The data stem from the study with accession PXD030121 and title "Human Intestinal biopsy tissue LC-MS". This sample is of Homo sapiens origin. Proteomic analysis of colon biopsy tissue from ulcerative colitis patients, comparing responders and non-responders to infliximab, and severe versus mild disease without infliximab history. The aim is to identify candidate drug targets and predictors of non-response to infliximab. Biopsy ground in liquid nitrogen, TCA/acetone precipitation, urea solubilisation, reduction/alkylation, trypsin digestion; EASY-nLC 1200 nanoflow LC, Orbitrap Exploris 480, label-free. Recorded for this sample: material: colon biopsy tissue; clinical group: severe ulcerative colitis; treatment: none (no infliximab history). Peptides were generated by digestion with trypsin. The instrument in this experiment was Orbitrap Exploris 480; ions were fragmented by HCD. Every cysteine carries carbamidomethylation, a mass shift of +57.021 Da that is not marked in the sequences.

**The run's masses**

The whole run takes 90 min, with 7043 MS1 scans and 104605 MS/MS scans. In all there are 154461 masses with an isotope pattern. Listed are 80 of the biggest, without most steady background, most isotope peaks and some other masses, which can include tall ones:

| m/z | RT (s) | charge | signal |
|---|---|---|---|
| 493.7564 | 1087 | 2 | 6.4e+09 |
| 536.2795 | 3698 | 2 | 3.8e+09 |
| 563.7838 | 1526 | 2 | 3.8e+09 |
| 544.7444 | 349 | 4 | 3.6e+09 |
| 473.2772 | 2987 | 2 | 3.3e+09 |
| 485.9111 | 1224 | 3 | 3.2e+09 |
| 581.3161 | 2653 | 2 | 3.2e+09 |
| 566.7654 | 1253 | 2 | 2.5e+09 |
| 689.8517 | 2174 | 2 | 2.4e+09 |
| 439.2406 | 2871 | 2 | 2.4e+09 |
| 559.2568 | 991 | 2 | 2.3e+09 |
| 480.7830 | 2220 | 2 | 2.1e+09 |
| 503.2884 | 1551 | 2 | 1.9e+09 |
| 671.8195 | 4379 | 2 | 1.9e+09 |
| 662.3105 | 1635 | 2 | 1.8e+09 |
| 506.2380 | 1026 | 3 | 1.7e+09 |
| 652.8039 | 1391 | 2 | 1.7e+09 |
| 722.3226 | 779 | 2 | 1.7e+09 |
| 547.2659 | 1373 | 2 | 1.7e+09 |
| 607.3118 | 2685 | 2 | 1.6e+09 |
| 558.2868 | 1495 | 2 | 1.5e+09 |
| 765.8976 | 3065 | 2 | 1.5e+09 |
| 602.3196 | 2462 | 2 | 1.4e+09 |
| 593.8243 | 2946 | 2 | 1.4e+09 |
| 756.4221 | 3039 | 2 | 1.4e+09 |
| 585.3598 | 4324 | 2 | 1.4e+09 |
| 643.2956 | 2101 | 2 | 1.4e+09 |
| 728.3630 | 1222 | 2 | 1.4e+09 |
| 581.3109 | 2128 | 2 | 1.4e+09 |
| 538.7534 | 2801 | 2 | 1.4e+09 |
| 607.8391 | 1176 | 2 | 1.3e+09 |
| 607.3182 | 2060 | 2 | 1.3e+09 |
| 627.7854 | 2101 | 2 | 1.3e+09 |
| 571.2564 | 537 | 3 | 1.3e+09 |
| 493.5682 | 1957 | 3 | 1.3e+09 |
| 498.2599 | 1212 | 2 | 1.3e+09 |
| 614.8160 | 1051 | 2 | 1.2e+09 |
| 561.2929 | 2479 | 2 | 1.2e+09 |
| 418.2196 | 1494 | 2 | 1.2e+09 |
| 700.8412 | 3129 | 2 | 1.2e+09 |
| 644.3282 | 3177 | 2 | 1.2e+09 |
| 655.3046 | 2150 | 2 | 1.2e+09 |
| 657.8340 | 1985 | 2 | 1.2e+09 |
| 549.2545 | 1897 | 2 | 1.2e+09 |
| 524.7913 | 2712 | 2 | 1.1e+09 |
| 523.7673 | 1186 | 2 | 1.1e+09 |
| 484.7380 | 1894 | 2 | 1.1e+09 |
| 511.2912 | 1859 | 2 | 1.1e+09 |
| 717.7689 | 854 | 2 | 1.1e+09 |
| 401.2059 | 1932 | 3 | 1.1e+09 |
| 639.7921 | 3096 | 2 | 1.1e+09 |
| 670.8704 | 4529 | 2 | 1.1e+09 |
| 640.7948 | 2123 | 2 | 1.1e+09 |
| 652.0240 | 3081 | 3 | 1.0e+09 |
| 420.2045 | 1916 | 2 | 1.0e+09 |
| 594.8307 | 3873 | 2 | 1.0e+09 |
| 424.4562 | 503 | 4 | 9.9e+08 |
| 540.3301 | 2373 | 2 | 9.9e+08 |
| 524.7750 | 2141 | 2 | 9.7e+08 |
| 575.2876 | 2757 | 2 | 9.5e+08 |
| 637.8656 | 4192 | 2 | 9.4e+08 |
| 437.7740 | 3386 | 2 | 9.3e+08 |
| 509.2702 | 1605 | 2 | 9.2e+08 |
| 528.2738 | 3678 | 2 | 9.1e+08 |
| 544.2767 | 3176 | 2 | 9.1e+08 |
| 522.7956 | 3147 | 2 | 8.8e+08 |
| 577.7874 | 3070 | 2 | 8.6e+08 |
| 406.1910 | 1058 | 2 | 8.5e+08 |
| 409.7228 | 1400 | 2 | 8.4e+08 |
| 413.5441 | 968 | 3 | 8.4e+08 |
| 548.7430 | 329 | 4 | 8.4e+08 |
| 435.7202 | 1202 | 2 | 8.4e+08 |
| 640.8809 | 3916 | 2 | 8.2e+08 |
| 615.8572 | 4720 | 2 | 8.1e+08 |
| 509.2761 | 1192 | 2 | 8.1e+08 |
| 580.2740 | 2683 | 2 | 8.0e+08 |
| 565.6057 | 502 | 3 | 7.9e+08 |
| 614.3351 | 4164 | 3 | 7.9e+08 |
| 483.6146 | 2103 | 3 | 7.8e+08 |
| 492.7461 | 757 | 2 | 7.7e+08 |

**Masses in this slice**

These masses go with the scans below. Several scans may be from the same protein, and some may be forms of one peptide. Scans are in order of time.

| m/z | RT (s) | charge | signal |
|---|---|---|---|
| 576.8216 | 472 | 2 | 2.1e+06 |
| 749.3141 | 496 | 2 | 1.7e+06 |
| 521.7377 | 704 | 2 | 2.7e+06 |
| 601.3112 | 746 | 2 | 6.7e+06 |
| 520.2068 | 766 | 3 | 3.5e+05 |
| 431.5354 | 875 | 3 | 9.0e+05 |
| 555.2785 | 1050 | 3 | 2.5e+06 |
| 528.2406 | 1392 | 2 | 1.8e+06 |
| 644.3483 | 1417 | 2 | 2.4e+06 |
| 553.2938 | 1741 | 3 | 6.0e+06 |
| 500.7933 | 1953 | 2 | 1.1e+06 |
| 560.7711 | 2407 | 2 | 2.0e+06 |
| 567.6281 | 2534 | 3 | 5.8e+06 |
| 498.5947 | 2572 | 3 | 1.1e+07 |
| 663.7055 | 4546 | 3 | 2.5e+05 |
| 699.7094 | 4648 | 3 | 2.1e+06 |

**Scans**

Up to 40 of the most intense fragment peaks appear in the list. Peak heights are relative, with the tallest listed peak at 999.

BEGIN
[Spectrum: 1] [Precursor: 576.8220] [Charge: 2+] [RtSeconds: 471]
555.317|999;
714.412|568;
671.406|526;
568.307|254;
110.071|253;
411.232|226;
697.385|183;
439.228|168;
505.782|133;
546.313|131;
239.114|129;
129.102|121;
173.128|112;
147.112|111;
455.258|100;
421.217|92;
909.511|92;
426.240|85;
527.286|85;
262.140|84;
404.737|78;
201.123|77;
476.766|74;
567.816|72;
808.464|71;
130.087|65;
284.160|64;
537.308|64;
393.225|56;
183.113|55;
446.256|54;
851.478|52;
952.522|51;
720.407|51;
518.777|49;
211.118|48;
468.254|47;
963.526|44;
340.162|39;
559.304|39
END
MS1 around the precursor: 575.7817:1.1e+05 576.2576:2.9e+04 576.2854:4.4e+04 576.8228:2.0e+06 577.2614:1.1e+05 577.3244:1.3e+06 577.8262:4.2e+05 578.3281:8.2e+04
Fragment matches: 110.07: immonium H, 129.10: y(1)-H2O, 130.09: y(1)-NH3, 147.11: y(1), 173.13: a(2), 183.11: b(2)-H2O, 201.12: b(2), 211.12: TH-CO internal, 239.11: TH internal, 262.14: y(2), 284.16: b(3)-H2O, 340.16: TTH internal, 411.23: a(4), 421.22: b(4)-H2O, 426.24: y(7)^2, 439.23: b(4), 446.26: b(8)^2, 468.25: y(8)-NH3^2, 476.77: y(8)^2, 518.78: y(9)-NH3^2, 527.29: y(9)^2, 567.82: precursor-H2O^2, 568.31: precursor-NH3^2, 697.39: y(6)-NH3, 714.41: y(6), 720.41: b(7), 851.48: y(7), 952.52: y(8)
Best candidate: VTTHPLAK[+43.0058]DK
Confidence: high
Source protein: Parkinson disease protein 7 (PARK7, Q99497)

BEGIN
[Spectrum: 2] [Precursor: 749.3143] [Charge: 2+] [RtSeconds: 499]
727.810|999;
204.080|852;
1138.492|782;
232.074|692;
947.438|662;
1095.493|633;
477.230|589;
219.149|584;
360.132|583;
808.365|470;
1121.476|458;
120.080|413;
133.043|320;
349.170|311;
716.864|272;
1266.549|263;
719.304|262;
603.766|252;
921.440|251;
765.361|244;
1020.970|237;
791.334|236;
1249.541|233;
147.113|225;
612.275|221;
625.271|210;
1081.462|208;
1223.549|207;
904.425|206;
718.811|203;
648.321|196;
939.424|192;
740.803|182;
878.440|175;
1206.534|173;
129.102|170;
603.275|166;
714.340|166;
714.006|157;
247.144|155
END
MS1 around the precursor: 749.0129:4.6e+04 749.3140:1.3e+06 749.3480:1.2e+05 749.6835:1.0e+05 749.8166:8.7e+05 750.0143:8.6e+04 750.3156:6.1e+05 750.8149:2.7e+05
Fragment matches: 129.10: y(1)-H2O, 133.04: a(1), 147.11: y(1), 204.08: a(2), 232.07: b(2), 349.17: y(3), 360.13: b(3), 477.23: y(5), 625.27: y(11)-NH3^2, 648.32: y(6), 740.80: precursor-NH3^2, 791.33: y(7)-NH3, 808.37: y(7), 904.43: y(8)-NH3, 921.44: y(8), 1081.46: y(9), 1121.48: y(10)-NH3, 1138.49: y(10), 1249.54: y(11)-NH3, 1266.55: y(11)
Best candidate: CAQGCICK[+43.0058]GASDK
Confidence: high
Source protein: Metallothionein-2 (MT2A, P02795)

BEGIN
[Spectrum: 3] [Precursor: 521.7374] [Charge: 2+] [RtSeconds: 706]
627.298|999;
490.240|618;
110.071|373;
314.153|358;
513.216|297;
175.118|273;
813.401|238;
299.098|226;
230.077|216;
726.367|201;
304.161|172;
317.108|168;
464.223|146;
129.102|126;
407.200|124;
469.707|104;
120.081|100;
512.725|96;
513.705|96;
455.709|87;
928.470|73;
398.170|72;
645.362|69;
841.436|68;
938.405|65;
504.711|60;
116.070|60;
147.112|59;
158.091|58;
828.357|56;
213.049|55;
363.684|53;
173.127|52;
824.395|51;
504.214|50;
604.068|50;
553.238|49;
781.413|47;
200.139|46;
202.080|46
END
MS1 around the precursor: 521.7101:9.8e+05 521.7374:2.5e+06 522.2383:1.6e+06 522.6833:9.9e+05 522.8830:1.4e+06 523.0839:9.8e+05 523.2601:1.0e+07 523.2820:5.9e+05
Fragment matches: 110.07: immonium H, 158.09: y(1)-NH3, 175.12: y(1), 202.08: a(2), 213.05: b(2)-NH3, 230.08: b(2), 299.10: b(3)-H2O, 304.16: y(2), 314.15: y(4)^2, 317.11: b(3), 363.68: y(5)^2, 398.17: b(4)-H2O, 407.20: y(6)^2, 455.71: y(7)-NH3^2, 464.22: y(7)^2, 490.24: y(3), 553.24: b(5), 627.30: y(4), 726.37: y(5), 813.40: y(6)
Best candidate: DNSVHWER
Confidence: very high
Source protein: Alpha-2-macroglobulin (A2M, P01023)

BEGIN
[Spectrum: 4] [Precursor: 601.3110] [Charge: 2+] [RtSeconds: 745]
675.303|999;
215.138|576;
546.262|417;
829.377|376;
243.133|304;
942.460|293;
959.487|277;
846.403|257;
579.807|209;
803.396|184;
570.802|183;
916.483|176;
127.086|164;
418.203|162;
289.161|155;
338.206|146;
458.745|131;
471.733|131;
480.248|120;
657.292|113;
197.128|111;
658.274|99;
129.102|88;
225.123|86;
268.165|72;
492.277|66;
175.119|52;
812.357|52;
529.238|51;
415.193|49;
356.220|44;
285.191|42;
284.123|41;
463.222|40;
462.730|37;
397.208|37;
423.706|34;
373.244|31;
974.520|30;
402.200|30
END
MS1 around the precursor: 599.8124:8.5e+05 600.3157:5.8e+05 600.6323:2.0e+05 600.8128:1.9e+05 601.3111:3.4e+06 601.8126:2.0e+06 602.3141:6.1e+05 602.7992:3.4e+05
Fragment matches: 175.12: y(1), 215.14: a(2), 225.12: b(2)-H2O, 243.13: b(2), 285.19: LK[+43.0058] internal, 289.16: y(2), 338.21: b(3)-H2O, 356.22: b(3), 415.19: y(6)-NH3^2, 418.20: y(3), 423.71: y(6)^2, 471.73: y(7)-NH3^2, 480.25: y(7)^2, 529.24: y(4)-NH3, 546.26: y(4), 657.29: y(5)-H2O, 658.27: y(5)-NH3, 675.30: y(5), 829.38: y(6)-NH3, 846.40: y(6), 942.46: y(7)-NH3, 959.49: y(7)
Best candidate: EILK[+43.0058]EQENR
Confidence: high
Source protein: Parkinson disease protein 7 (PARK7, Q99497)

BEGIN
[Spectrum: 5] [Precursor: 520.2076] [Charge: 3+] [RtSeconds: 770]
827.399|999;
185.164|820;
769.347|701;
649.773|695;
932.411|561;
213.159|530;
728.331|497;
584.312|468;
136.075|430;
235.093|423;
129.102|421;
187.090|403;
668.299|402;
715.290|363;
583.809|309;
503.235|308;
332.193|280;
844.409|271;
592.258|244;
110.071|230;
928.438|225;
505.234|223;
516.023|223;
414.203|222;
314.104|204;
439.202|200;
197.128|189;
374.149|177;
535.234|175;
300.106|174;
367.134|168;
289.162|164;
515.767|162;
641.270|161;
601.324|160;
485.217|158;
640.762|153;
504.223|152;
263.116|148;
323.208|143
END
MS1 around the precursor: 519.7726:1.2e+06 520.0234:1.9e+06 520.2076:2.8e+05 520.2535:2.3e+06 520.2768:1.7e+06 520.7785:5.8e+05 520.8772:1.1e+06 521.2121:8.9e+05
Fragment matches: 110.07: immonium H, 136.08: immonium Y, 289.16: y(2), 314.10: b(6)^2, 505.23: y(4), 535.23: y(8)^2, 592.26: y(10)^2, 640.76: y(11)^2, 641.27: y(11)^2+i, 668.30: y(5), 769.35: y(6), 932.41: y(7)
Best candidate: M[+15.9949]MN[-17.0265]GGHYTYSENR
Confidence: low
Also possible: MM[+15.9949]N[-17.0265]GGHYTYSENR, very low
The doubt is over which residue is modified.
Source protein: Parkinson disease protein 7 (PARK7, Q99497), if the peptide is right

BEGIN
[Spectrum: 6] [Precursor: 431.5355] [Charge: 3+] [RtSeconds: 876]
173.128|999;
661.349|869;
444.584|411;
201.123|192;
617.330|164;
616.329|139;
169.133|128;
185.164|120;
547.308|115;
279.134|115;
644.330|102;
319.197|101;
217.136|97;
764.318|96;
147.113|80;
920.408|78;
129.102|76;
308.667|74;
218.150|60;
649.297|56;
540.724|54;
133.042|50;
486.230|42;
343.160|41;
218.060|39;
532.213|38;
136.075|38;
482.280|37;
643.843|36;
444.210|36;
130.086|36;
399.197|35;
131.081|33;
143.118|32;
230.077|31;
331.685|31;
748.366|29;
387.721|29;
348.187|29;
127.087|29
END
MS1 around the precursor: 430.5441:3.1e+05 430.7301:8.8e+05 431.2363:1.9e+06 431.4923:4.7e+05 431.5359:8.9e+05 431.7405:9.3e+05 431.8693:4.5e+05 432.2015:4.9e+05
Fragment matches: 129.10: y(1)-H2O, 130.09: y(1)-NH3, 133.04: immonium C(cam), 136.08: immonium Y, 147.11: y(1), 185.16: a(2), 399.20: y(3), 486.23: y(4), 532.21: y(9)-NH3^2, 540.72: y(9)^2, 649.30: y(5), 764.32: y(6), 920.41: y(8)
Best candidate: VLCGVDYSHDK
Confidence: high
Source protein: C5a anaphylatoxin chemotactic receptor 1 (C5AR1, P21730)

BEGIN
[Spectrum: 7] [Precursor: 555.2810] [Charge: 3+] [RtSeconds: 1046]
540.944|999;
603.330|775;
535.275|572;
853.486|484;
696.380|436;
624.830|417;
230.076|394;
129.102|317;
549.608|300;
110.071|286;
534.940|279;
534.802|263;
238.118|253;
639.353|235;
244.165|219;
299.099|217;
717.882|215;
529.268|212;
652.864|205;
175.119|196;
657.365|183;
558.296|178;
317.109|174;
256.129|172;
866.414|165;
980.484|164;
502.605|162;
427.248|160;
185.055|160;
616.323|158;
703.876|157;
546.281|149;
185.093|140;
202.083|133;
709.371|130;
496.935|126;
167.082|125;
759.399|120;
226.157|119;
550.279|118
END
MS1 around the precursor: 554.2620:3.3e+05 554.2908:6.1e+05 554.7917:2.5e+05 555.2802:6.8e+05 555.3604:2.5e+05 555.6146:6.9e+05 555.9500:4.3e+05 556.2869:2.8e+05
Fragment matches: none made
Best candidate: no reliable match

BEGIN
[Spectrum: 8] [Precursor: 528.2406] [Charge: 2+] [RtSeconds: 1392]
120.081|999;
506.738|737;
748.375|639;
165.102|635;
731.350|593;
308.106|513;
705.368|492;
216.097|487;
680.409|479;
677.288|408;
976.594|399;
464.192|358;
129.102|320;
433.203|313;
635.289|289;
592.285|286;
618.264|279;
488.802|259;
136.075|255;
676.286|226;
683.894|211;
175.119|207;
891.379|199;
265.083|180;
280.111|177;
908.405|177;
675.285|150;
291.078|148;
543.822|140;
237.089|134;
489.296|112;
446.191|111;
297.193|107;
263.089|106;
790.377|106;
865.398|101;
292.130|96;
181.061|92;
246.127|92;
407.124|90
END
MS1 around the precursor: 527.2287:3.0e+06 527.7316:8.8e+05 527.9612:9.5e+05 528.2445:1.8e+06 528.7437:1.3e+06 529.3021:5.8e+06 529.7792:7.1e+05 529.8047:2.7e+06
Fragment matches: 120.08: immonium F, 175.12: y(1), 280.11: a(2), 308.11: b(2), 446.19: y(6)-NH3^2, 464.19: y(3), 592.29: b(4), 618.26: y(4)-NH3, 635.29: y(4), 731.35: y(5)-NH3, 748.38: y(5), 891.38: y(6)-NH3, 908.41: y(6)
Best candidate: FCLK[+43.0058]CER
Confidence: high
Source protein: Cysteine-rich protein 2 (CRIP2, P52943) (or a close relative)

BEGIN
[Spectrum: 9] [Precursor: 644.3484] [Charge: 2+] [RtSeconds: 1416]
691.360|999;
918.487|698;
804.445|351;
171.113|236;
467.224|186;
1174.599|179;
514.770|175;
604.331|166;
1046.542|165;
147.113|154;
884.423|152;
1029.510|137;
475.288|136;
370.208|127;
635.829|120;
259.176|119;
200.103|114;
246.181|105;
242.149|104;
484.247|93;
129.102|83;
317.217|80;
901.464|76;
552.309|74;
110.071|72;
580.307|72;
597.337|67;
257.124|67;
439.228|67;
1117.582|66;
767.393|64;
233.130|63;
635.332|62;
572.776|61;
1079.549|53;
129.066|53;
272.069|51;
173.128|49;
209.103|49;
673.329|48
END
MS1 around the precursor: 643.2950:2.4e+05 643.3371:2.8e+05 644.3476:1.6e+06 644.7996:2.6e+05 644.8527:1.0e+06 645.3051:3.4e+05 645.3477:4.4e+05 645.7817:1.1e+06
Fragment matches: 129.07: GA internal, 129.10: y(1)-H2O, 147.11: y(1), 171.11: b(2), 200.10: AQ internal, 242.15: b(3), 246.18: y(2), 257.12: GAQ internal, 317.22: y(3), 370.21: b(4), 467.22: b(5)-NH3, 475.29: y(5), 484.25: b(5), 514.77: y(10)-H2O^2, 580.31: b(6)-NH3, 597.34: b(6), 604.33: y(6), 635.33: precursor-H2O^2, 635.83: precursor-NH3^2, 691.36: y(7), 804.45: y(8), 901.46: y(9)-NH3, 918.49: y(9), 1029.51: y(10)-NH3, 1046.54: y(10), 1117.58: y(11), 1174.60: y(12)
Best candidate: LGAQNLSESAAVK
Confidence: very high
Source protein: Parkinson disease protein 7 (PARK7, Q99497)

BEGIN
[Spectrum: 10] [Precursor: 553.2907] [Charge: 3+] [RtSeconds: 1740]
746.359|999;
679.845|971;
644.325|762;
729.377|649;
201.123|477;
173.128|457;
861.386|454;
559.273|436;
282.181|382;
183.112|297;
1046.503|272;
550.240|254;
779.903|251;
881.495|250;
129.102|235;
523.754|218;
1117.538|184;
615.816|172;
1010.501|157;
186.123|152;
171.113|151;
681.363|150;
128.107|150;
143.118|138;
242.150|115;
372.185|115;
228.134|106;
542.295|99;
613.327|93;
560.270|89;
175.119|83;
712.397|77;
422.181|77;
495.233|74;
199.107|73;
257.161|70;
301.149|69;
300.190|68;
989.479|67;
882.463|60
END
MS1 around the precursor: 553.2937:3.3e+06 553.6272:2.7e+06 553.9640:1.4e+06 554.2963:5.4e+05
Fragment matches: 143.12: VA-CO internal, 171.11: VA internal, 173.13: a(2), 175.12: y(1), 183.11: b(2)-H2O, 186.12: GK internal, 201.12: b(2), 228.13: VQ internal, 242.15: AGL internal, 257.16: AGK internal, 282.18: b(3)-H2O, 300.19: b(3), 301.15: GKD internal, 372.19: AGKD internal, 422.18: y(3), 523.75: y(9)^2, 550.24: y(4), 559.27: y(10)^2, 615.82: y(11)^2, 644.33: y(12)^2, 679.85: y(13)^2, 729.38: y(14)^2, 746.36: y(6), 779.90: y(15)^2, 861.39: y(7), 989.48: y(8), 1046.50: y(9), 1117.54: y(10)
Best candidate: VTVAGLAGKDPVQCSR
Confidence: very high
Source protein: Parkinson disease protein 7 (PARK7, Q99497)

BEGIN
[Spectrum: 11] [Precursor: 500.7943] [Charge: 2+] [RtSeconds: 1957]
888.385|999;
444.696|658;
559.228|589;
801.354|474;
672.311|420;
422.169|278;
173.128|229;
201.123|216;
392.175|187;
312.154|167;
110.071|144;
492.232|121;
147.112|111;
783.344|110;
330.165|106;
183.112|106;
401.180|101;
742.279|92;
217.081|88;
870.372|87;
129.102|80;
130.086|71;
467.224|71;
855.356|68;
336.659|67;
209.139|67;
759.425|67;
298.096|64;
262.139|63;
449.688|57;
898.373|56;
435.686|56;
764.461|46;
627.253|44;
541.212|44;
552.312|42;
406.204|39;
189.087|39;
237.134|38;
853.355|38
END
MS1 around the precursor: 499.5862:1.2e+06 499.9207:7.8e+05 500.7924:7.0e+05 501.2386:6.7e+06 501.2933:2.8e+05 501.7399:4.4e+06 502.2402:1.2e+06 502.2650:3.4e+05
Fragment matches: 110.07: immonium H, 129.10: y(1)-H2O, 130.09: y(1)-NH3, 147.11: y(1), 209.14: a(2), 237.13: b(2), 262.14: y(2), 764.46: y(6)
Best candidate: HVLIYLDK
Confidence: very low
Source protein: Alpha-2-macroglobulin (A2M, P01023), if the peptide is right

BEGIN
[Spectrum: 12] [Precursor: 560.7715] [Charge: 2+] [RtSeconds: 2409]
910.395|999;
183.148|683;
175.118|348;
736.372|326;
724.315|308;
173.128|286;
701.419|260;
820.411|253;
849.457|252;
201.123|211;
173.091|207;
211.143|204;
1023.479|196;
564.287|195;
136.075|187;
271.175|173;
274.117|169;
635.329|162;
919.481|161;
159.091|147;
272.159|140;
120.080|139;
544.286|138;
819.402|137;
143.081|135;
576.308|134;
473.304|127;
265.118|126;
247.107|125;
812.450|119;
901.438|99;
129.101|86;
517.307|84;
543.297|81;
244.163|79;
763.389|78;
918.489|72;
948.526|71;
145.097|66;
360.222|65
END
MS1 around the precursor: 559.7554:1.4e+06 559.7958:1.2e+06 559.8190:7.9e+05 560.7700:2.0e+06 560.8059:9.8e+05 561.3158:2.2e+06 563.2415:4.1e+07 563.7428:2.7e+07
Fragment matches: 120.08: immonium F, 159.09: immonium W, 175.12: y(1), 183.15: a(2), 211.14: b(2), 564.29: y(4), 724.32: y(5), 910.40: y(6), 1023.48: y(7)
Best candidate: PIWCQNFR
Confidence: very high
Source protein: C5a anaphylatoxin chemotactic receptor 1 (C5AR1, P21730)

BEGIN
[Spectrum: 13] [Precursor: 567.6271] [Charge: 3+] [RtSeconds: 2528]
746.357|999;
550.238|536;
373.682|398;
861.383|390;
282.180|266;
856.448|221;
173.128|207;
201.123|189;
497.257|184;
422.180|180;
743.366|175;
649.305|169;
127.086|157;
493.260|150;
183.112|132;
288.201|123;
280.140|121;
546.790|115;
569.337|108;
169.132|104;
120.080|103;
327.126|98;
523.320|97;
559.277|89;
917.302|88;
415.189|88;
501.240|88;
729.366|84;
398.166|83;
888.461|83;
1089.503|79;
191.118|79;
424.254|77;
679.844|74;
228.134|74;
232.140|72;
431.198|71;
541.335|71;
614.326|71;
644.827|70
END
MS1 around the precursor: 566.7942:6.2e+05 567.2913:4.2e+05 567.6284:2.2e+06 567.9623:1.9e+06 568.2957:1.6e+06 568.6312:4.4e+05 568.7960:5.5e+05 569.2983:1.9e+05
Compared with scan 10, the neutral mass is about 43.01 Da heavier. The peaks in common include that scan's b(2), y(3), y(4), y(6) and y(7). Moved by the same mass: that scan's y(9) to 1089.50.
Fragment matches: 173.13: a(2), 183.11: b(2)-H2O, 201.12: b(2), 228.13: VQ internal, 282.18: b(3)-H2O, 373.68: y(6)^2, 415.19: AGK[+43.0058]D internal, 422.18: y(3), 431.20: y(7)^2, 523.32: b(6)-H2O, 541.34: b(6), 550.24: y(4), 649.31: y(5), 746.36: y(6), 861.38: y(7), 1089.50: y(9)
Best candidate: VTVAGLAGK[+43.0058]DPVQCSR
Confidence: high
Source protein: Parkinson disease protein 7 (PARK7, Q99497)

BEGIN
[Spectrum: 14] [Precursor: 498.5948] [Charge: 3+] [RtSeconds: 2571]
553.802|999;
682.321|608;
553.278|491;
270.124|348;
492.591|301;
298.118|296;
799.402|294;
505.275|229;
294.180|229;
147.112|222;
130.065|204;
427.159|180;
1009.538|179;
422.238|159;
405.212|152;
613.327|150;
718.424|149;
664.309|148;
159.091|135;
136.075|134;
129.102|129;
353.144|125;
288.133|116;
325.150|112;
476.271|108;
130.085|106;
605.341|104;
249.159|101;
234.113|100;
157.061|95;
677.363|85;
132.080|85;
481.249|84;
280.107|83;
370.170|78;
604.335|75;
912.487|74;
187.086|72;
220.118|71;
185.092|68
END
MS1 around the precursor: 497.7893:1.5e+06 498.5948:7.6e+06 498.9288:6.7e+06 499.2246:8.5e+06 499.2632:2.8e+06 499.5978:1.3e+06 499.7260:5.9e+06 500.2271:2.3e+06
Fragment matches: 129.10: y(1)-H2O, 130.09: y(1)-NH3, 147.11: y(1), 159.09: immonium W, 370.17: b(4)-H2O, 476.27: y(4), 492.59: precursor-H2O^3, 505.28: y(8)^2, 553.80: y(9)^2, 613.33: y(5), 677.36: b(7)-H2O, 799.40: y(6), 912.49: y(7), 1009.54: y(8)
Best candidate: QGTTPPIWHLTDK
Confidence: very high
Source protein: Double-stranded RNA-specific adenosine deaminase (ADAR, P55265)

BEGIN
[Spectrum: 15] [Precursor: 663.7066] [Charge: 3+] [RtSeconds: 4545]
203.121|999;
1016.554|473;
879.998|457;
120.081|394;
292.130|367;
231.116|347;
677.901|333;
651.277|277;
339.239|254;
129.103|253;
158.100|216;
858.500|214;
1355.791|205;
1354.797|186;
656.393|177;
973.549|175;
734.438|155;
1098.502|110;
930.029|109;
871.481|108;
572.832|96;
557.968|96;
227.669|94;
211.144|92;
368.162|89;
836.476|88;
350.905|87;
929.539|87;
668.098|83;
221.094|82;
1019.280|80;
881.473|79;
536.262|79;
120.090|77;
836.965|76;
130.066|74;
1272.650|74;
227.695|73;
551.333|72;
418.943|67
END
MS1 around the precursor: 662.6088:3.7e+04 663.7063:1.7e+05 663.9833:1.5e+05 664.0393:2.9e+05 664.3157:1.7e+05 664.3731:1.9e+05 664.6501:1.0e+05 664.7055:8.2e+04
Fragment matches: 120.08: immonium F, 203.12: a(2), 211.14: IP internal, 231.12: b(2), 292.13: SGF internal, 339.24: PLK internal, 572.83: y(9)^2, 677.90: y(11)^2, 734.44: y(12)^2, 836.48: y(14)^2, 871.48: y(15)-NH3^2, 880.00: y(15)^2, 929.54: y(16)^2, 973.55: b(9), 1016.55: y(8), 1354.80: y(11), 1355.79: y(11)+i
Best candidate: MVSGFIPLKPTVK[+43.0058]MLER
Confidence: very low
Also possible: MVSGFIPLK[+43.0058]PTVKMLER, very low
The doubt is over which residue is modified.
Source protein: Alpha-2-macroglobulin (A2M, P01023) (or a close relative), if the peptide is right

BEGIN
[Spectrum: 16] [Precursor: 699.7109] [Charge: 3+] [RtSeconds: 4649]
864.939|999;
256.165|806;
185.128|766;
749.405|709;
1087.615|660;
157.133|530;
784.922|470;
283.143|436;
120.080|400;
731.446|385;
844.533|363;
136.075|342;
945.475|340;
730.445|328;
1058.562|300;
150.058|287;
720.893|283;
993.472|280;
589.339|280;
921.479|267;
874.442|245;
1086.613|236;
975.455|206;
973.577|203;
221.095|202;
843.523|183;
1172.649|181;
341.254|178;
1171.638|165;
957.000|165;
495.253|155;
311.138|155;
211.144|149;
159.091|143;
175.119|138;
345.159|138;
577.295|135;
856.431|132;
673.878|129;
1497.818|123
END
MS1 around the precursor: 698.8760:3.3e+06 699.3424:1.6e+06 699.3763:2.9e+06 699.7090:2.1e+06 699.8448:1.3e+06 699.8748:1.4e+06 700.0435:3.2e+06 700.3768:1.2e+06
Fragment matches: 120.08: immonium F, 157.13: a(2), 185.13: b(2), 256.17: b(3), 345.16: AIC internal, 495.25: y(5), 720.89: y(14)^2, 749.41: y(15)^2, 784.92: y(16)^2, 856.43: y(8)-H2O, 864.94: y(17)^2, 874.44: y(8), 921.48: y(18)^2, 945.48: y(9), 957.00: y(19)^2, 1058.56: y(10), 1171.64: y(11), 1172.65: y(11)+i
Best candidate: IAAICAGPTALLAHEIGFGSK
Confidence: very high
Source protein: Parkinson disease protein 7 (PARK7, Q99497)

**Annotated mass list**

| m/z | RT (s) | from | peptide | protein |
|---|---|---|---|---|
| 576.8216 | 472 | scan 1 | VTTHPLAK[+43.0058]DK | PARK7 |
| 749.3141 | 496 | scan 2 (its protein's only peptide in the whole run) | CAQGCICK[+43.0058]GASDK | MT2A (rests on one peptide) |
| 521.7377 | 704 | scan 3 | DNSVHWER | A2M |
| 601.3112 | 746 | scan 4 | EILK[+43.0058]EQENR | PARK7 |
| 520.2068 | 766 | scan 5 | M[+15.9949]MN[-17.0265]GGHYTYSENR (only a guess) | PARK7, if the peptide is right |
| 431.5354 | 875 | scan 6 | VLCGVDYSHDK | C5AR1 |
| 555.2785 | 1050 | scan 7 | unassigned | - |
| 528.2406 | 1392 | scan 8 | FCLK[+43.0058]CER | CRIP2 (or a close relative) |
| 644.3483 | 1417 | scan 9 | LGAQNLSESAAVK | PARK7 |
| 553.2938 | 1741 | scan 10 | VTVAGLAGKDPVQCSR | PARK7 |
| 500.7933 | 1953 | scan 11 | HVLIYLDK (only a guess) | A2M, if the peptide is right |
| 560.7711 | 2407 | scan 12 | PIWCQNFR | C5AR1 |
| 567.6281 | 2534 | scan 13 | VTVAGLAGK[+43.0058]DPVQCSR | PARK7 |
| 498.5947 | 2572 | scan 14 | QGTTPPIWHLTDK | ADAR |
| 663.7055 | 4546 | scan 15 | MVSGFIPLKPTVK[+43.0058]MLER (only a guess) | A2M (or a close relative), if the peptide is right |
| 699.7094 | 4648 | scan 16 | IAAICAGPTALLAHEIGFGSK | PARK7 |

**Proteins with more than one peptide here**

- Scans 1, 4, 9, 10, 13 and 16: 5 peptides of Parkinson disease protein 7 (PARK7, Q99497). These scans cover residues 33-48, 77-98 and 102-132 of its 189 residues. Scan 5 may belong here too.
- Scans 6 and 12: 2 peptides of C5a anaphylatoxin chemotactic receptor 1 (C5AR1, P21730). These scans cover residues 141-148 and 186-196 of its 350 residues.